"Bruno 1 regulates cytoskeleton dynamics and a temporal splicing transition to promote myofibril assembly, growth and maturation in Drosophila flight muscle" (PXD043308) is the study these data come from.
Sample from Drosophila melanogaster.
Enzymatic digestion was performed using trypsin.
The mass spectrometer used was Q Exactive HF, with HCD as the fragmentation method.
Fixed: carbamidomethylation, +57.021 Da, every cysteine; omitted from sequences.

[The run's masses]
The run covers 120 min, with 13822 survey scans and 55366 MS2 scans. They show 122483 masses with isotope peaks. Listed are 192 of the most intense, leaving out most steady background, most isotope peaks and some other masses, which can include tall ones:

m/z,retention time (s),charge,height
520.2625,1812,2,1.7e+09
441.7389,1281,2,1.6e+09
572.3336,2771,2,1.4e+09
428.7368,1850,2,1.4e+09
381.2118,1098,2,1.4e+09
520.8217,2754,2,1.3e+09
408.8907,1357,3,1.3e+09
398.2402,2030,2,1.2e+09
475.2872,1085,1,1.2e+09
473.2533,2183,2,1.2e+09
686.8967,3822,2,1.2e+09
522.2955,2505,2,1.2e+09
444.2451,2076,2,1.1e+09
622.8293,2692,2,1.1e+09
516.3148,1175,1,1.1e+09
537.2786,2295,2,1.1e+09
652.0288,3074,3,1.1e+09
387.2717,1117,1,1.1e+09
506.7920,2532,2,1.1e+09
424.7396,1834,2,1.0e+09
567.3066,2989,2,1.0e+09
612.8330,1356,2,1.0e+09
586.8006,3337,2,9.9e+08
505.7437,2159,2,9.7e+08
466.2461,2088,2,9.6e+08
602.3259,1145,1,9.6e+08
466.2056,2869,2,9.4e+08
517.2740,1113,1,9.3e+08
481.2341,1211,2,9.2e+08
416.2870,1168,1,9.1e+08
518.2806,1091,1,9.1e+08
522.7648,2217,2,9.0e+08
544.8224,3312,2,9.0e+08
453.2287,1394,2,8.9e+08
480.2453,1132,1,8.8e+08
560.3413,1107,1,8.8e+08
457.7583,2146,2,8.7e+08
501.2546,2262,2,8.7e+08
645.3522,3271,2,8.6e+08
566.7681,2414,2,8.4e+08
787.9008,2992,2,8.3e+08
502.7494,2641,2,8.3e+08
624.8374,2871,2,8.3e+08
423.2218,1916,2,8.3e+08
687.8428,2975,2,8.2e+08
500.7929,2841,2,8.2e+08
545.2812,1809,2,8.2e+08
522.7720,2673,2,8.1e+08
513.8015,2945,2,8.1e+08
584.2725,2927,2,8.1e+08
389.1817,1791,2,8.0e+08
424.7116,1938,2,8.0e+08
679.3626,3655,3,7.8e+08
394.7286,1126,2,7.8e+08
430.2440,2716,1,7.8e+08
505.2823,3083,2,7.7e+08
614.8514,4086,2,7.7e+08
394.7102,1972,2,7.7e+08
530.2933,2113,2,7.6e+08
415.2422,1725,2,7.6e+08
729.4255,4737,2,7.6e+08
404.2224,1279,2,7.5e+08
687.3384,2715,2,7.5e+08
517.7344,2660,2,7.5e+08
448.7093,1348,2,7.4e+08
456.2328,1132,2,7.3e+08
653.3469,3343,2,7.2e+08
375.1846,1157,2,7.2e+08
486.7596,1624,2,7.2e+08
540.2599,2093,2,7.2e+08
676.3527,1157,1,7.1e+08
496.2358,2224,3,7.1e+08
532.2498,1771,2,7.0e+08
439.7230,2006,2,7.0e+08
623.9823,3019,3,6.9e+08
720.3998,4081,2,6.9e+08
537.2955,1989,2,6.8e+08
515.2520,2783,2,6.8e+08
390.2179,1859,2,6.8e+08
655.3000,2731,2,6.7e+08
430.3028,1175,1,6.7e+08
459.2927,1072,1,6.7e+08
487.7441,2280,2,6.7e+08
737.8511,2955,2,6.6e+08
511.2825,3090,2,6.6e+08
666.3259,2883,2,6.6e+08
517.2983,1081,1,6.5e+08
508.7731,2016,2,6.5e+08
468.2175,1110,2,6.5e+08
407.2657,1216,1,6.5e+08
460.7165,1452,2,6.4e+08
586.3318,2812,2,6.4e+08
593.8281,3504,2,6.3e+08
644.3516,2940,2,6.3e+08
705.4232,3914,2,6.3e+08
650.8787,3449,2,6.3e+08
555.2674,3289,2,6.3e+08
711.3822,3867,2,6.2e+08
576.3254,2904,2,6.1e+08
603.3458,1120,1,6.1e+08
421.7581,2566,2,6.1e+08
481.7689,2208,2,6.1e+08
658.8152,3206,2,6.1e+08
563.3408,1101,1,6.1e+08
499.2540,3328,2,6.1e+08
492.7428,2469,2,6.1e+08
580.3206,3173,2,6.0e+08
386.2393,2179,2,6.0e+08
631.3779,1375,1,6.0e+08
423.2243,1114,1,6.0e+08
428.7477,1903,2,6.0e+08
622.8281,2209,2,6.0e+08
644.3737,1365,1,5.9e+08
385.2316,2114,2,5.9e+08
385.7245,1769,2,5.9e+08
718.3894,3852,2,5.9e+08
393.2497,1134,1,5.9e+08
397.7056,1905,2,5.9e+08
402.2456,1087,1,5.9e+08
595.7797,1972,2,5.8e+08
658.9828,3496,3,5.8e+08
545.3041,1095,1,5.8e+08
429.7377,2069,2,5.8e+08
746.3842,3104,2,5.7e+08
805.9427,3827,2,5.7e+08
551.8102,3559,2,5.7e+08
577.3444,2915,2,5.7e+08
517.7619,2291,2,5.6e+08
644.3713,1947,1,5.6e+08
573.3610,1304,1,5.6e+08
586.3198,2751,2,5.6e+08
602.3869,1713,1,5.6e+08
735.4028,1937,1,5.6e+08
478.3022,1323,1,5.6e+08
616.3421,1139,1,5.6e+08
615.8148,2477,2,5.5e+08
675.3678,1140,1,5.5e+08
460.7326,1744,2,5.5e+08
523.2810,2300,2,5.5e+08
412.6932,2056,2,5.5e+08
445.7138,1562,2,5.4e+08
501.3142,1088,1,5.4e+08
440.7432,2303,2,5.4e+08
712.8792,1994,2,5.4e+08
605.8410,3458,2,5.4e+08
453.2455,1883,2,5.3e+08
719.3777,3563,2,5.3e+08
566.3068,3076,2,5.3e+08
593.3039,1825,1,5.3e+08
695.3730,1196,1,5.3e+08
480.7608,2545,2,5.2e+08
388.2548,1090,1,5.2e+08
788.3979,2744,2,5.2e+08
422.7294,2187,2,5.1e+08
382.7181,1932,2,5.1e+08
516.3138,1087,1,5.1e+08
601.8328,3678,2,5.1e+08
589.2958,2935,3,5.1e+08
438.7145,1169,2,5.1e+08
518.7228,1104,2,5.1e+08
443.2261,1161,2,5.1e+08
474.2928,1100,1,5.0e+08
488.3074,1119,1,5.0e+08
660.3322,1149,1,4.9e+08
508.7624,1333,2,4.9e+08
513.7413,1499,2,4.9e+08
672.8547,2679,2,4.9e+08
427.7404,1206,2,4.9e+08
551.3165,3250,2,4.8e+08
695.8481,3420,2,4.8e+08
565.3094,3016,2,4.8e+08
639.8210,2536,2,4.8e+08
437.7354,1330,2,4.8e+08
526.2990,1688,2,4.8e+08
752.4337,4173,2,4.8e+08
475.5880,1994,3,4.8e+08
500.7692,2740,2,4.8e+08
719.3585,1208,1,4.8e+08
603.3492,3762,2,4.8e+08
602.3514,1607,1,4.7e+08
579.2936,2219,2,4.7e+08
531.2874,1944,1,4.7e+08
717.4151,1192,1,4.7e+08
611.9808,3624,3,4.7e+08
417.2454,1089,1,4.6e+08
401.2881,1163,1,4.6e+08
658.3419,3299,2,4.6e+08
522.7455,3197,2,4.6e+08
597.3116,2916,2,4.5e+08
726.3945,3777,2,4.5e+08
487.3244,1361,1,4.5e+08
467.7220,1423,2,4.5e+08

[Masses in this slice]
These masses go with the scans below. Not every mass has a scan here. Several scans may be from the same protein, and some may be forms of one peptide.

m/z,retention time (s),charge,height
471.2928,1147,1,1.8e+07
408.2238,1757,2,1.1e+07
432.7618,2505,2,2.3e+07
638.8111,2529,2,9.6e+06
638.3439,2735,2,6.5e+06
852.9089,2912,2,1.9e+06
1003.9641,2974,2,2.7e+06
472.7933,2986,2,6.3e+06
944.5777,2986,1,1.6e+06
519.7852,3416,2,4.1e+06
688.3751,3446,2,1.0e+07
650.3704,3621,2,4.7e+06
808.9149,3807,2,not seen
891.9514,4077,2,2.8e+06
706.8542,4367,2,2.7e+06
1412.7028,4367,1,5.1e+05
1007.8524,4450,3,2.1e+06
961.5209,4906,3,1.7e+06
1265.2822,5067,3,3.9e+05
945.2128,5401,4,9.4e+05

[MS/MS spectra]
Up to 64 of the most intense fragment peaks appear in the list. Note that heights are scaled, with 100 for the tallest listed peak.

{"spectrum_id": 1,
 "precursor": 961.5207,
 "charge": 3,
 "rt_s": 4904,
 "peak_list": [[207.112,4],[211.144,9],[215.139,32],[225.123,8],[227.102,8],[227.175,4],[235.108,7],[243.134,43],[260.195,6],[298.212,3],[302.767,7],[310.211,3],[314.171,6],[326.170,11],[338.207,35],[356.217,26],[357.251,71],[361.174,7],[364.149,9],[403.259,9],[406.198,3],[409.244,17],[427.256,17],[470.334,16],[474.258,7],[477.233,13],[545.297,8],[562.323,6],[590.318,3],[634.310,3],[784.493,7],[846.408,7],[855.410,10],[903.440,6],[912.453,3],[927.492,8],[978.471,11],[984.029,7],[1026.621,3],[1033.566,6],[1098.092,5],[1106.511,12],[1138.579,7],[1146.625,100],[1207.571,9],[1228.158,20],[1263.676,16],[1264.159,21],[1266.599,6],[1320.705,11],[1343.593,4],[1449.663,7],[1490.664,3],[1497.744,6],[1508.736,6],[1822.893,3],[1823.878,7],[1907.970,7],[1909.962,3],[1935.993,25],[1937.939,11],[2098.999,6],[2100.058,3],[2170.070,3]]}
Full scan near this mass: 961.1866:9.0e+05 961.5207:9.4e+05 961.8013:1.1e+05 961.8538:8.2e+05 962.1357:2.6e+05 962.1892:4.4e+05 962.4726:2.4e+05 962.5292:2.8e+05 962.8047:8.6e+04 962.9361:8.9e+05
Peptide call: ELLAYPEVIPRDEMAQLENSLLPLK at M+1
Match confidence: 99%
Source protein: Complex I assembly factor Egm, mitochondrial (Egm, Q5U117)
Peaks accounted for: {"internal AY-CO": 207.112, "internal IP": 211.144, "a2+": 215.139, "b2-H2O+": 225.123, "internal PE": 227.102, "internal LL": 227.175, "internal AY": 235.108, "b2+": 243.134, "y2+": 260.195, "internal LLA": 298.212, "internal VIP": 310.211, "internal PEV": 326.170, "b3-H2O+": 338.207, "b3+": 356.217, "y3+": 357.251, "b4-H2O+": 409.244, "b4+": 427.256, "y4+": 470.334, "a5+": 562.323, "b5+": 590.318, "y7+": 784.493, "y16++": 927.492, "y17++": 984.029, "y9+": 1026.621, "y18++": 1033.566, "y19++": 1098.092, "y20++": 1146.625, "y21++": 1228.158, "y22++": 1263.676}

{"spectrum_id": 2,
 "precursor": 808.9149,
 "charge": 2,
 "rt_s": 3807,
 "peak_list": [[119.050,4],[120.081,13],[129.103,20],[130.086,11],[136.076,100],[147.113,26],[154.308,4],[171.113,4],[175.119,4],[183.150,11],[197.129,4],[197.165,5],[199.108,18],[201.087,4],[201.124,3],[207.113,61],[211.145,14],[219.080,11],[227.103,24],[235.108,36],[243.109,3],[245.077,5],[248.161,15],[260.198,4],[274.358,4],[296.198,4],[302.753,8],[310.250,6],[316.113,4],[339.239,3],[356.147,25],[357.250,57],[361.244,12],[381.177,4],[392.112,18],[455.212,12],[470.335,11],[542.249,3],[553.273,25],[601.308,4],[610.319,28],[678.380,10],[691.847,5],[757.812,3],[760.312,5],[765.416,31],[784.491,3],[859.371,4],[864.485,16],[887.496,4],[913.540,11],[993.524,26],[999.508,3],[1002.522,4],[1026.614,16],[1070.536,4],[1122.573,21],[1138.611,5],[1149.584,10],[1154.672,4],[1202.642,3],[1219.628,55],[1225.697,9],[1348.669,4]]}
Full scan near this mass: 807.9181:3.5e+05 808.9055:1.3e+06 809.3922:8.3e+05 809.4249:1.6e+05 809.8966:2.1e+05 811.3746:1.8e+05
Peptide call: DEM[+15.9949]AQLENSLLPLK
Match confidence: 99%
Source protein: Complex I assembly factor Egm, mitochondrial (Egm, Q5U117)
Peaks accounted for: {"y1-H2O+": 129.103, "y1-NH3+": 130.086, "y1+": 147.113, "b2+": 245.077, "y2+": 260.198, "y3-H2O+": 339.239, "y3+": 357.250, "b3+": 392.112, "y4+": 470.335, "y7+": 784.491, "y8+": 913.540, "y9+": 1026.614, "y10+": 1154.672}

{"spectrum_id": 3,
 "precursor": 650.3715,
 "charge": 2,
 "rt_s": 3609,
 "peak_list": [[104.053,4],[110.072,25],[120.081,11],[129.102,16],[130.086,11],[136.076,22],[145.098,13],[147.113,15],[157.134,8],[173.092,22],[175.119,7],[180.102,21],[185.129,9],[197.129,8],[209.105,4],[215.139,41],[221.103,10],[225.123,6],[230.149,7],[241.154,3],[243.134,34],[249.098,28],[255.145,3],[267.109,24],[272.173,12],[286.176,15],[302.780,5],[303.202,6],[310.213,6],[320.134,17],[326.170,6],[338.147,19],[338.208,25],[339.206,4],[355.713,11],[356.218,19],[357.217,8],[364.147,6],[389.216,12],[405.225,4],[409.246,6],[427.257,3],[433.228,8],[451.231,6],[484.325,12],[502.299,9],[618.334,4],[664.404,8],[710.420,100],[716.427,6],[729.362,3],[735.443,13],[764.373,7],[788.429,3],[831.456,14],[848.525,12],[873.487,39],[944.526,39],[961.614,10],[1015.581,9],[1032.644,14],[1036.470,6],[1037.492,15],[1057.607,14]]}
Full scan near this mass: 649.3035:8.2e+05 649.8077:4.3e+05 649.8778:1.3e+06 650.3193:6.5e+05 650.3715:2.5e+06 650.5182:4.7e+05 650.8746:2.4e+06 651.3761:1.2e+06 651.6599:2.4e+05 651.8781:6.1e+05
Peptide call: ELLAYPEVIPR
Match confidence: 99%
Source protein: Complex I assembly factor Egm, mitochondrial (Egm, Q5U117)
Peaks accounted for: {"Y immonium": 136.076, "internal LA-CO": 157.134, "y1+": 175.119, "internal LA": 185.129, "a2+": 215.139, "b2-H2O+": 225.123, "b2+": 243.134, "y2-NH3+": 255.145, "y2+": 272.173, "internal VIP": 310.213, "internal PEV": 326.170, "b3-H2O+": 338.208, "y6++": 355.713, "b3+": 356.218, "b4-H2O+": 409.246, "b4+": 427.257, "y4+": 484.325, "y6+": 710.420, "y7+": 873.487, "y8+": 944.526, "y9+": 1057.607}
Likely co-fragmented peptide: TALAIDTIINQK (2+), giving y1+ 147.113, b2+ 173.092, b3+ 286.176, b4+ 357.217, y3+ 389.216, y4+ 502.299, y6+ 716.427, y7+ 831.456, y9+ 1015.581

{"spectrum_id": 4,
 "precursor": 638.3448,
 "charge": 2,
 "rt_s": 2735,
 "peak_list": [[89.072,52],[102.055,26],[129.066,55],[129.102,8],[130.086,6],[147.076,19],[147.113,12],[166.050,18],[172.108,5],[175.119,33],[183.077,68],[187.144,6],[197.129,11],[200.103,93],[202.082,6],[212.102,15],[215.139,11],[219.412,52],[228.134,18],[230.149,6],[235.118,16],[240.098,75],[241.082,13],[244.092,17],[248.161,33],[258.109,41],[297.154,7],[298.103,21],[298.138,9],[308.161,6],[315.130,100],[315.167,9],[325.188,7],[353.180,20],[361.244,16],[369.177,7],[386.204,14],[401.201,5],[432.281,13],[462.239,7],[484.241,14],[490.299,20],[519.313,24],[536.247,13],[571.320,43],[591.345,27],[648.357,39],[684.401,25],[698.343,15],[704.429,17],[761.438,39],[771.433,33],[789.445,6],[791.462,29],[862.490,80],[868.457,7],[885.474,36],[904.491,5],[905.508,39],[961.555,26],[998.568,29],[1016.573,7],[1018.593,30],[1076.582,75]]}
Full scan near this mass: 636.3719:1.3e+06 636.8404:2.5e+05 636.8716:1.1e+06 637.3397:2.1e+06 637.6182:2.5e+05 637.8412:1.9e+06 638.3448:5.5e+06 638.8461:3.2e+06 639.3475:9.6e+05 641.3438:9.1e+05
Peptide call: AQDVTLESAITK
Match confidence: 99%
Source protein: Complex I assembly factor Egm, mitochondrial (Egm, Q5U117)
Peaks accounted for: {"E immonium": 102.055, "y1-H2O+": 129.102, "y1-NH3+": 130.086, "y1+": 147.113, "a2+": 172.108, "b2-NH3+": 183.077, "internal TL-CO": 187.144, "internal TL-H2O": 197.129, "b2+": 200.103, "internal TL": 215.139, "y2-H2O+": 230.149, "internal QD": 244.092, "y2+": 248.161, "b3-NH3+": 298.103, "b3+": 315.130, "y3+": 361.244, "internal LESA": 401.201, "y4+": 432.281, "y5+": 519.313, "y6+": 648.357, "y7+": 761.438, "y8+": 862.490, "y9+": 961.555, "y10+": 1076.582}

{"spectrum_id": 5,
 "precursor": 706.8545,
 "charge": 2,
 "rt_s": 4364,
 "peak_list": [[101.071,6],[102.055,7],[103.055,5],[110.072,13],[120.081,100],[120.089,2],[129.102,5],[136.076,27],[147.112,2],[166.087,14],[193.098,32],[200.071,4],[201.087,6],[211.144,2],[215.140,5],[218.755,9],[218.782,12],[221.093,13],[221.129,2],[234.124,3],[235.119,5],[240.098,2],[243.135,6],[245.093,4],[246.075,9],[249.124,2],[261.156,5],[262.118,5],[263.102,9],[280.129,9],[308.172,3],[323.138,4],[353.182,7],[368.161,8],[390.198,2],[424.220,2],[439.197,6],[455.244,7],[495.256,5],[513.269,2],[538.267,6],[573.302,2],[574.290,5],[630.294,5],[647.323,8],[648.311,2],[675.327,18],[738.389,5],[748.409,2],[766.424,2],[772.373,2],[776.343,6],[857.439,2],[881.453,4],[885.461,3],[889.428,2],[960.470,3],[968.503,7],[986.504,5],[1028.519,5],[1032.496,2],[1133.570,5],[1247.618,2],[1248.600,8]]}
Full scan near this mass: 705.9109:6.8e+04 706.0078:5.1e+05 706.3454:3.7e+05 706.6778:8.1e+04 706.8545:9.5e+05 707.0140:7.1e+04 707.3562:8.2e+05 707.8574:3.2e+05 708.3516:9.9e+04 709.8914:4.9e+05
Peptide call: GYFAVHPLTFNF
Match confidence: 99%
Source protein: Complex I assembly factor Egm, mitochondrial (Egm, Q5U117)
Peaks accounted for: {"H immonium": 110.072, "F immonium": 120.081, "Y immonium": 136.076, "y1+": 166.087, "a2+": 193.098, "internal PL": 211.144, "internal LT": 215.140, "b2+": 221.093, "internal TF-CO": 221.129, "internal HP": 235.119, "internal TF": 249.124, "y2-H2O+": 262.118, "y2-NH3+": 263.102, "y2+": 280.129, "internal AVH": 308.172, "b3+": 368.161, "b4+": 439.197, "b5+": 538.267, "internal PLTFN": 573.302, "b6+": 675.327, "y6+": 738.389, "b7+": 772.373, "y7-H2O+": 857.439, "b8+": 885.461, "b9-H2O+": 968.503, "b9+": 986.504, "y9-NH3+": 1028.519, "b10+": 1133.570, "b11+": 1247.618}

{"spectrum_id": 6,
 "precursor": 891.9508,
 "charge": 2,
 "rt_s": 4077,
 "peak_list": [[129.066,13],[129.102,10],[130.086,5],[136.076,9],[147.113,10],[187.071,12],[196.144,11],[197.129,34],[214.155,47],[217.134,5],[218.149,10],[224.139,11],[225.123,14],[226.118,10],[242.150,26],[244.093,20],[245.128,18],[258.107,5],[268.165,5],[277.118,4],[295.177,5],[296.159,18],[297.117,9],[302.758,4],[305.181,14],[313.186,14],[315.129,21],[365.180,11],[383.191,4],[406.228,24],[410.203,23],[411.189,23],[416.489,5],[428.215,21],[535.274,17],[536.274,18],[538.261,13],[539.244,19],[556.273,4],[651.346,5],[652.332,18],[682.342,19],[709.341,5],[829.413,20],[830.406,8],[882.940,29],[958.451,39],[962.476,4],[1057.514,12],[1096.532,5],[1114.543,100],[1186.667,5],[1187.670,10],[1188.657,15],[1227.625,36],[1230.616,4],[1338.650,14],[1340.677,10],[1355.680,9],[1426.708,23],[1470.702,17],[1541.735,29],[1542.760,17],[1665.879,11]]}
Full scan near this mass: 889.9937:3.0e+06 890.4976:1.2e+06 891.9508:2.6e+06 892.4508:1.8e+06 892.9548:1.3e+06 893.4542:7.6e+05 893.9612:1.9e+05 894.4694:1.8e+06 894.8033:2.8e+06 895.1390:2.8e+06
Peptide call: QLADQLGVEFFETSAK
Match confidence: 99%
Source protein: Ras-related protein Rab-3 (Rab3, P25228)
Peaks accounted for: {"y1-H2O+": 129.102, "y1-NH3+": 130.086, "y1+": 147.113, "internal AD": 187.071, "a2+": 214.155, "y2+": 218.149, "b2-H2O+": 224.139, "b2-NH3+": 225.123, "b2+": 242.150, "internal DQ": 244.093, "internal EF": 277.118, "b3-H2O+": 295.177, "b3-NH3+": 296.159, "y3+": 305.181, "b3+": 313.186, "internal ADQ": 315.129, "y4+": 406.228, "b4-H2O+": 410.203, "b4-NH3+": 411.189, "b4+": 428.215, "y5+": 535.274, "b5-H2O+": 538.261, "b5-NH3+": 539.244, "b5+": 556.273, "b6-H2O+": 651.346, "b6-NH3+": 652.332, "y6+": 682.342, "b7-NH3+": 709.341, "y7+": 829.413, "precursor-H2O++": 882.940, "y8+": 958.451, "y9+": 1057.514, "y10-H2O+": 1096.532, "y10+": 1114.543, "y11+": 1227.625, "b11-H2O+": 1230.616, "y12-NH3+": 1338.650, "y12+": 1355.680, "y13+": 1470.702, "y14+": 1541.735}

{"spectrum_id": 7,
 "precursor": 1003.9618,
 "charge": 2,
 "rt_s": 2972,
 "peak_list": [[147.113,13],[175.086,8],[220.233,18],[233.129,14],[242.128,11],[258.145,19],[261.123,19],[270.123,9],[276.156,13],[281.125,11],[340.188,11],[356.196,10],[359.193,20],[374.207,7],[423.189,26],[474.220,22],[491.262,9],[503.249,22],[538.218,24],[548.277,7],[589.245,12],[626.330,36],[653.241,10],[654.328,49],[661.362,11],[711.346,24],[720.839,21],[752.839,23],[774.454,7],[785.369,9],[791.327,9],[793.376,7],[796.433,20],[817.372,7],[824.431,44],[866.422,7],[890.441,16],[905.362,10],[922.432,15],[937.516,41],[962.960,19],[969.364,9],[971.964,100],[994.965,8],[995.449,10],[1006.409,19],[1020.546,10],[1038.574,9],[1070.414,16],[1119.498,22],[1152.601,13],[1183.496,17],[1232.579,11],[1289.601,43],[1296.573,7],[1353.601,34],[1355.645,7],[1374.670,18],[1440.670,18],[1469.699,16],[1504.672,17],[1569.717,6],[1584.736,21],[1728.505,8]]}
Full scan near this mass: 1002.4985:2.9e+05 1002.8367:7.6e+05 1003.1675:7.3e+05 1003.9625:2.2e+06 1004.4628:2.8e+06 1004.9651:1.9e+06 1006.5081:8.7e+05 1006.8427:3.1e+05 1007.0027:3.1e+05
Peptide call: none found

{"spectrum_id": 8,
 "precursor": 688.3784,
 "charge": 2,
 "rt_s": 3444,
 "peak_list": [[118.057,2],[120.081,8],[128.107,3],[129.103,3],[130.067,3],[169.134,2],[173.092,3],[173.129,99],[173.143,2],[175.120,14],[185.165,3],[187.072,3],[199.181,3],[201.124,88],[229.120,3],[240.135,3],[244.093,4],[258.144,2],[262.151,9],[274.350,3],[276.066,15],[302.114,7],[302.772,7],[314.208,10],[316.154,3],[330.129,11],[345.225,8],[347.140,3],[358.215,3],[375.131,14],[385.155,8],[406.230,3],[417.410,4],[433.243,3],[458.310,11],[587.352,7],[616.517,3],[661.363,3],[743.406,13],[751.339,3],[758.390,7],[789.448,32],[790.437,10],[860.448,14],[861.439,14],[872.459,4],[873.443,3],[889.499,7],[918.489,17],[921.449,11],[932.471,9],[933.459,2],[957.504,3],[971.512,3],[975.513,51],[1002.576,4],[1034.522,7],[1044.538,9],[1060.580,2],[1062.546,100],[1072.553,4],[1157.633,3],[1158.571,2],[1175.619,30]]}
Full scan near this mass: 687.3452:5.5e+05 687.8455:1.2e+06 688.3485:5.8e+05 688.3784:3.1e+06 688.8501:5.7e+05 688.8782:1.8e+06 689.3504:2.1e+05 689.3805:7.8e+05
Peptide call: SLLSGETTELGLR
Match confidence: 99%
Source protein: Complex I assembly factor Egm, mitochondrial (Egm, Q5U117)
Peaks accounted for: {"a2+": 173.129, "y1+": 175.120, "internal GE": 187.072, "b2+": 201.124, "internal LSG-H2O": 240.135, "internal LSG": 258.144, "b3+": 314.208, "y3+": 345.225, "y4+": 458.310, "y5+": 587.352, "y7+": 789.448, "y8+": 918.489, "y9-H2O+": 957.504, "y9+": 975.513, "y10-H2O+": 1044.538, "y10+": 1062.546, "y11+": 1175.619}

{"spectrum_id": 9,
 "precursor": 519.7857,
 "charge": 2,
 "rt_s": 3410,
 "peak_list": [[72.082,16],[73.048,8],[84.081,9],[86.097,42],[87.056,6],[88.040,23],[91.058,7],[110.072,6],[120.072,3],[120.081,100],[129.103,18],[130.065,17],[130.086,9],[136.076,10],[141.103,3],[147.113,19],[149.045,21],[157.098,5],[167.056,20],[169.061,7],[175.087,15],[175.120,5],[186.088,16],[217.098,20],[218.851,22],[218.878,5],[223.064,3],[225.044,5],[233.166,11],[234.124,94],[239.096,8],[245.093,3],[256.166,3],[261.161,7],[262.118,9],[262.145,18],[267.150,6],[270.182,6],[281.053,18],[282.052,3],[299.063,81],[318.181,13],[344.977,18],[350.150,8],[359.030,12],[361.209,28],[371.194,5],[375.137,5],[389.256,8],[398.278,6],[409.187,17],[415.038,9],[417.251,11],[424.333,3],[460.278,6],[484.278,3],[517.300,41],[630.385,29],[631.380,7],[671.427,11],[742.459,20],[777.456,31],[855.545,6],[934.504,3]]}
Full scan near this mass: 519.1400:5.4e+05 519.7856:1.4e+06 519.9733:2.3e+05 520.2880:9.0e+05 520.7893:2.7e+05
Peptide call: NFFIGVVDK
Match confidence: 99%
Source protein: Complex I assembly factor Egm, mitochondrial (Egm, Q5U117)
Peaks accounted for: {"V immonium": 72.082, "K-NH3 immonium": 84.081, "L/I immonium": 86.097, "a1+": 87.056, "D immonium": 88.040, "F immonium": 120.081, "y1-H2O+": 129.103, "y1-NH3+": 130.086, "y1+": 147.113, "internal GV": 157.098, "internal FI-CO": 233.166, "a2+": 234.124, "b2-NH3+": 245.093, "internal GVV": 256.166, "internal FI": 261.161, "b2+": 262.118, "internal IGV": 270.182, "internal FIG": 318.181, "y3+": 361.209, "internal GVVD": 371.194, "b3+": 409.187, "internal FIGV": 417.251, "y4+": 460.278, "y5+": 517.300, "y6+": 630.385, "y7+": 777.456}

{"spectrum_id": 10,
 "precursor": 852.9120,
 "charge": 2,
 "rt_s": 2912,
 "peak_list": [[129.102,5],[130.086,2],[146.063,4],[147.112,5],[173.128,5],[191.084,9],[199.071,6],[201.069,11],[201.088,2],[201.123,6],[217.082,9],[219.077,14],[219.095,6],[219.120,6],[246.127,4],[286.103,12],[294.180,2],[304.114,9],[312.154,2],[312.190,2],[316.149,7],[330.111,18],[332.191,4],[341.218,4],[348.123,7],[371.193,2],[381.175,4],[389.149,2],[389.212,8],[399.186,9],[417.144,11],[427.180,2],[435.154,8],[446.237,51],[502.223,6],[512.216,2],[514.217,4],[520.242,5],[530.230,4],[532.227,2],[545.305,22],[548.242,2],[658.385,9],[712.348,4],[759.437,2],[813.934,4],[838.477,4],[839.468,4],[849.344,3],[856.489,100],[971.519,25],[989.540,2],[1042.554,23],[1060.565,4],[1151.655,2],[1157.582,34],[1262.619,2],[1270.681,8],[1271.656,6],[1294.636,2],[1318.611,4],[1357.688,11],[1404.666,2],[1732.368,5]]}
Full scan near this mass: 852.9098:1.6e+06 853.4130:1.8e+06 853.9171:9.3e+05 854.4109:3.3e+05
Peptide call: MSESLDADPTLVGGGQK
Match confidence: 99%
Source protein: Ras-related protein Rab-3 (Rab3, P25228)
Peaks accounted for: {"y1-H2O+": 129.102, "y1-NH3+": 130.086, "y1+": 147.112, "internal SL-CO": 173.128, "a2+": 191.084, "internal SE-H2O": 199.071, "b2-H2O+": 201.069, "internal SL": 201.123, "internal SE": 217.082, "b2+": 219.077, "internal SES-H2O": 286.103, "internal PTL-H2O": 294.180, "internal SES": 304.114, "internal PTL": 312.190, "internal SLD": 316.149, "b3-H2O+": 330.111, "y3+": 332.191, "b3+": 348.123, "y4+": 389.212, "b4-H2O+": 417.144, "b4+": 435.154, "y5+": 446.237, "a5+": 520.242, "b5-H2O+": 530.230, "y6+": 545.305, "b5+": 548.242, "y7+": 658.385, "y8+": 759.437, "y9-H2O+": 838.477, "y9-NH3+": 839.468, "b8+": 849.344, "y9+": 856.489, "y10+": 971.519, "y11+": 1042.554, "y12+": 1157.582, "y13+": 1270.681, "y14+": 1357.688}

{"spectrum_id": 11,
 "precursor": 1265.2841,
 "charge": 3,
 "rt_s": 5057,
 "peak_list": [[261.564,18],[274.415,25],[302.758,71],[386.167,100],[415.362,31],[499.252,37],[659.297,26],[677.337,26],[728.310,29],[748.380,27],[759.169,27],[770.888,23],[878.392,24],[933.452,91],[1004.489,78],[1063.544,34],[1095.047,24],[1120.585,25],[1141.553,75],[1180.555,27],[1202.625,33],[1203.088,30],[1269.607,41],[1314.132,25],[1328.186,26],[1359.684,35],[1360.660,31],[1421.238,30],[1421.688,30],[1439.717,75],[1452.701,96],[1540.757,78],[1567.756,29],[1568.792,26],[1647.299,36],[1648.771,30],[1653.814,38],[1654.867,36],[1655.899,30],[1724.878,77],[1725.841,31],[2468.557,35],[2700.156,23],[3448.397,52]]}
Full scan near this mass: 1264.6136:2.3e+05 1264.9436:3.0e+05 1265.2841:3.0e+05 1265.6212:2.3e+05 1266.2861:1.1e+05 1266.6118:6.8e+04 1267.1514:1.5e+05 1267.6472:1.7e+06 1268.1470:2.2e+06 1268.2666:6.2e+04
Peptide call: DAAQLCTQGESLDTLGM[+15.9949]FIALTGLQHAGQAMNTGVR at M+2
Match confidence: 90%
Source protein: Complex I assembly factor Egm, mitochondrial (Egm, Q5U117)
Peaks accounted for: {"b4+": 386.167, "b5+": 499.252, "y6+": 677.337, "y7+": 748.380, "y15++": 770.888, "y9+": 933.452, "y10+": 1004.489, "y21++": 1095.047, "y11+": 1141.553, "y12+": 1269.607, "y26++": 1359.684, "y14-H2O+": 1421.688, "y14+": 1439.717, "y28++": 1452.701, "y15+": 1540.757, "y31++": 1647.299, "y17+": 1724.878}

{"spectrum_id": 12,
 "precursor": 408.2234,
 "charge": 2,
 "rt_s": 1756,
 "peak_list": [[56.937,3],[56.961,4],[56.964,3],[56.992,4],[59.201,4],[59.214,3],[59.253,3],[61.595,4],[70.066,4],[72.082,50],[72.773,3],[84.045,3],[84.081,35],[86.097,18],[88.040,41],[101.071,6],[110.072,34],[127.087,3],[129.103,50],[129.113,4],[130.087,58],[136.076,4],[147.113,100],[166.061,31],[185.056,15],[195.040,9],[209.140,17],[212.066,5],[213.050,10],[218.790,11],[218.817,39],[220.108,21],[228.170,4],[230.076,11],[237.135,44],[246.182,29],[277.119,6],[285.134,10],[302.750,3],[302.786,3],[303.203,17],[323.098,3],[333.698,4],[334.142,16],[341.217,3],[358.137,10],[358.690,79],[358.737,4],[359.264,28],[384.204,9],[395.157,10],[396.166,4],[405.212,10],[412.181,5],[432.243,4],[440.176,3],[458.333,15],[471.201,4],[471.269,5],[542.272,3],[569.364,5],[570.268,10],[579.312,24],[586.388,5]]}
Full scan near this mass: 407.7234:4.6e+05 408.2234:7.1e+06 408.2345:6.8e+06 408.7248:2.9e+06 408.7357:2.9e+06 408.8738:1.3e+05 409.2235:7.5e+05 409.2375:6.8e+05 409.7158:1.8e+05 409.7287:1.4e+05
Peptide call: VHFEGVK
Match confidence: 99%
Source protein: Complex I assembly factor Egm, mitochondrial (Egm, Q5U117)
Peaks accounted for: {"V immonium": 72.082, "E-H2O immonium": 84.045, "K-NH3 immonium": 84.081, "H immonium": 110.072, "y1-H2O+": 129.103, "y1-NH3+": 130.087, "y1+": 147.113, "a2+": 209.140, "y2-H2O+": 228.170, "b2+": 237.135, "y2+": 246.182, "internal FE": 277.119, "internal HF": 285.134, "y3+": 303.203, "internal FEG": 334.142, "y6++": 358.690, "b3+": 384.204, "y4+": 432.243, "internal HFEG": 471.201, "a5+": 542.272, "b5+": 570.268, "y5+": 579.312}

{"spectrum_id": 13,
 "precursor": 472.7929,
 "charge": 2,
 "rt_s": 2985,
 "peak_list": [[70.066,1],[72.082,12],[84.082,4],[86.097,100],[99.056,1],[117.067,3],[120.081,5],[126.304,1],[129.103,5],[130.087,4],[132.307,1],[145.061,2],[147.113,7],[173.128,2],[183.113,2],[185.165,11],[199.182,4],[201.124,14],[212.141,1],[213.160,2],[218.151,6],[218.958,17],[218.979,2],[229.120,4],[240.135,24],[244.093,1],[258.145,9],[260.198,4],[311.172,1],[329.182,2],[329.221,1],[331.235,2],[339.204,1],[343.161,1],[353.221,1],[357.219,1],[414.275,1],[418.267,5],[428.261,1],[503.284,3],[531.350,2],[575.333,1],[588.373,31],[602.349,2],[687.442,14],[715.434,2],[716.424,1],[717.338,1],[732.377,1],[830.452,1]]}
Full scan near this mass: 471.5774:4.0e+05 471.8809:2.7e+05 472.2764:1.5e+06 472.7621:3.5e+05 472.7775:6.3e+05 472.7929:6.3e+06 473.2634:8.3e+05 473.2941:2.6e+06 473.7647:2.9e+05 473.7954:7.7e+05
Peptide call: GSLVGLSLAK
Match confidence: 99%
Source protein: Complex I assembly factor Egm, mitochondrial (Egm, Q5U117)
Peaks accounted for: {"V immonium": 72.082, "K-NH3 immonium": 84.082, "L/I immonium": 86.097, "a2+": 117.067, "y1-H2O+": 129.103, "y1-NH3+": 130.087, "b2+": 145.061, "y1+": 147.113, "internal LV-CO": 185.165, "y2-NH3+": 201.124, "internal LV": 213.160, "y2+": 218.151, "b3-H2O+": 240.135, "b3+": 258.145, "y3+": 331.235, "b4-H2O+": 339.204, "y4+": 418.267, "y5+": 531.350, "y6+": 588.373, "y7+": 687.442}

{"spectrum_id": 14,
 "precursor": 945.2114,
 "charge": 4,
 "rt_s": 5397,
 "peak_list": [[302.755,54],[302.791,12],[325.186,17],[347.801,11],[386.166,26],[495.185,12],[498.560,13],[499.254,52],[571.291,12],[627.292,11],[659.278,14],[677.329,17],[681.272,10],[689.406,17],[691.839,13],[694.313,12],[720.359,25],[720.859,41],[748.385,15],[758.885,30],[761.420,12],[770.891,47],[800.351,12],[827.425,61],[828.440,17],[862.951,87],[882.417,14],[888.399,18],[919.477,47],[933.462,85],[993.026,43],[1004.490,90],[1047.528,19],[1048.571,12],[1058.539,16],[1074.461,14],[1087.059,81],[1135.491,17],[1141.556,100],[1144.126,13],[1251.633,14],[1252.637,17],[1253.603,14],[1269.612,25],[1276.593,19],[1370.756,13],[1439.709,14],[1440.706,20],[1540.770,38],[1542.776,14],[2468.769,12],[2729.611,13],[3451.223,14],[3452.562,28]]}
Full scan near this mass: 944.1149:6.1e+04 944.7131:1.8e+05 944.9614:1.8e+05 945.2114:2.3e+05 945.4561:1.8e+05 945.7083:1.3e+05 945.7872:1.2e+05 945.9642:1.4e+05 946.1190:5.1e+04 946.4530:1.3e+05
Peptide call: DAAQLCTQGESLDTLGMFIALTGLQHAGQAMNTGVR at M+2
Match confidence: 98%
Source protein: Complex I assembly factor Egm, mitochondrial (Egm, Q5U117)
Peaks accounted for: {"b4+": 386.166, "b5+": 499.254, "y11++": 571.291, "b6+": 659.278, "y6+": 677.329, "y13++": 691.839, "y14++": 720.359, "y14++ iso1": 720.859, "y7+": 748.385, "y15++": 770.891, "y16++": 827.425, "y17++": 862.951, "b8+": 888.399, "y18++": 919.477, "y9+": 933.462, "y19++": 993.026, "y10+": 1004.490, "y20++": 1058.539, "b10+": 1074.461, "y21++": 1087.059, "y11+": 1141.556, "y24++": 1251.633, "y12+": 1269.612, "y14+": 1439.709, "y14+ iso1": 1440.706, "y15+": 1540.770}

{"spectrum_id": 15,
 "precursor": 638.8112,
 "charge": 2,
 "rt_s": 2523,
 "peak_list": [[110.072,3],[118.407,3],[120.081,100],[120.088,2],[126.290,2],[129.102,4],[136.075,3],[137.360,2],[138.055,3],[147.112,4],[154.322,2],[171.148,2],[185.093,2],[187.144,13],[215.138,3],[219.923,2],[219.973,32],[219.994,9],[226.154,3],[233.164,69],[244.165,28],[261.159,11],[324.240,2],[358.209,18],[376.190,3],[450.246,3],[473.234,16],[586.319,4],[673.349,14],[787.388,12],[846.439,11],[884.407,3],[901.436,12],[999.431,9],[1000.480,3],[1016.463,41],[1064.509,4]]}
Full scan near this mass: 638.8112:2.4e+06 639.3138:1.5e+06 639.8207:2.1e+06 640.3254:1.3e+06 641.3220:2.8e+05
Peptide call: FLDNNSIDNPK
Match confidence: 99%
Source protein: Complex I assembly factor Egm, mitochondrial (Egm, Q5U117)
Peaks accounted for: {"F immonium": 120.081, "y1-H2O+": 129.102, "y1+": 147.112, "y2-H2O+": 226.154, "a2+": 233.164, "y2+": 244.165, "b2+": 261.159, "y3+": 358.209, "b3+": 376.190, "y4+": 473.234, "y5+": 586.319, "y6+": 673.349, "y7+": 787.388, "y8-NH3+": 884.407, "y8+": 901.436, "y9-NH3+": 999.431, "y9+": 1016.463}

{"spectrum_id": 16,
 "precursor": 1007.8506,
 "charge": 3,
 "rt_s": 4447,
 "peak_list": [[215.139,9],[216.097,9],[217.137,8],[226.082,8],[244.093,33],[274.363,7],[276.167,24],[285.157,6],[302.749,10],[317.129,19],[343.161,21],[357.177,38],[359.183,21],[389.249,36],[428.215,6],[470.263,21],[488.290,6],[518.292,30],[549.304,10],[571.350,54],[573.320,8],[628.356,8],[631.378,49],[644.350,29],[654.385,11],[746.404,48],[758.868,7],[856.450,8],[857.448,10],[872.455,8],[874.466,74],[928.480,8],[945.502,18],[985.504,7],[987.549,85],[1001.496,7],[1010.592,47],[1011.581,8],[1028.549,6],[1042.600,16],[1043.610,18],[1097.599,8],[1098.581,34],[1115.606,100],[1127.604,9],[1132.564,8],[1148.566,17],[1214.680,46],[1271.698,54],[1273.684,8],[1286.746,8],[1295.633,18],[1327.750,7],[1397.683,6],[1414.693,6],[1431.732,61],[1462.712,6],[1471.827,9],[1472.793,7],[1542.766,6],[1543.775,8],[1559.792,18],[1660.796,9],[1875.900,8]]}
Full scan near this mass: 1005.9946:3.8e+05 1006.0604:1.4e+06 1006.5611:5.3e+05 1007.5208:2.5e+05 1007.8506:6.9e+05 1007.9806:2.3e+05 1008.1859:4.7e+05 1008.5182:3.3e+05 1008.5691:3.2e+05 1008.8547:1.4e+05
Peptide call: LLNELAQYTVNTTQCGVQLQDLELTR at M+1
Match confidence: 95%
Source protein: Complex I assembly factor Egm, mitochondrial (Egm, Q5U117)
Peaks accounted for: {"internal LT": 215.139, "internal NT": 216.097, "internal NE-H2O": 226.082, "internal NE": 244.093, "y2+": 276.167, "internal GVQ": 285.157, "internal CGV": 317.129, "internal LNE": 357.177, "y3+": 389.249, "internal NELA": 428.215, "b4+": 470.263, "y4+": 518.292, "y9-H2O++": 549.304, "y5+": 631.378, "b6+": 654.385, "y6+": 746.404, "y7-H2O+": 856.450, "y7-NH3+": 857.448, "y15-H2O++": 872.455, "y7+": 874.466, "b8-NH3+": 928.480, "b8+": 945.502, "y8+": 987.549, "precursor-H2O+++": 1001.496, "b9-H2O+": 1028.549, "y9-H2O+": 1097.599, "y9-NH3+": 1098.581, "y9+": 1115.606, "b10-H2O+": 1127.604, "y10+": 1214.680, "y11+": 1271.698, "y24++": 1397.683, "y12-NH3+": 1414.693, "y12+": 1431.732, "y13-NH3+": 1542.766, "y13-NH3+ iso1": 1543.775, "y13+": 1559.792, "y16+": 1875.900}

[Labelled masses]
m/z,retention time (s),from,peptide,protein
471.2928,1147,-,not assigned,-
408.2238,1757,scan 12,VHFEGVK,Egm
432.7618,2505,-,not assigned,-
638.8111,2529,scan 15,FLDNNSIDNPK,Egm
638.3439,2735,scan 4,AQDVTLESAITK,Egm
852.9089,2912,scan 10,MSESLDADPTLVGGGQK,Rab3
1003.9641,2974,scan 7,not assigned,-
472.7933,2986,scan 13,GSLVGLSLAK,Egm
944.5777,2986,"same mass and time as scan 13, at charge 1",GSLVGLSLAK,Egm
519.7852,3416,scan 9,NFFIGVVDK,Egm
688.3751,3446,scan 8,SLLSGETTELGLR,Egm
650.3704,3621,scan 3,ELLAYPEVIPR,Egm
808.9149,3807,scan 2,DEM[+15.9949]AQLENSLLPLK,Egm
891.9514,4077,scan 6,QLADQLGVEFFETSAK,Rab3
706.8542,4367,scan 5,GYFAVHPLTFNF,Egm
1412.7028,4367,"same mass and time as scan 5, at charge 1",GYFAVHPLTFNF,Egm
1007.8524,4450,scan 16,LLNELAQYTVNTTQCGVQLQDLELTR at M+1,Egm
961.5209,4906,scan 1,ELLAYPEVIPRDEMAQLENSLLPLK at M+1,Egm
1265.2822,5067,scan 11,DAAQLCTQGESLDTLGM[+15.9949]FIALTGLQHAGQAMNTGVR at M+2,Egm
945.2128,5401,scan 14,DAAQLCTQGESLDTLGMFIALTGLQHAGQAMNTGVR at M+2,Egm

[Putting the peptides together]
- Scans 1, 2, 3, 4, 5, 8, 9, 11, 12, 13, 14, 15 and 16: 12 peptides of Complex I assembly factor Egm, mitochondrial (Egm, Q5U117). These scans cover residues 72-105, 293-299, 327-336, 338-363, 392-403, 425-473, 489-499 and 628-639 of its 639 residues.
- Scans 6 and 10: 2 peptides of Ras-related protein Rab-3 (Rab3, P25228). These scans cover residues 151-166 and 186-202 of its 220 residues.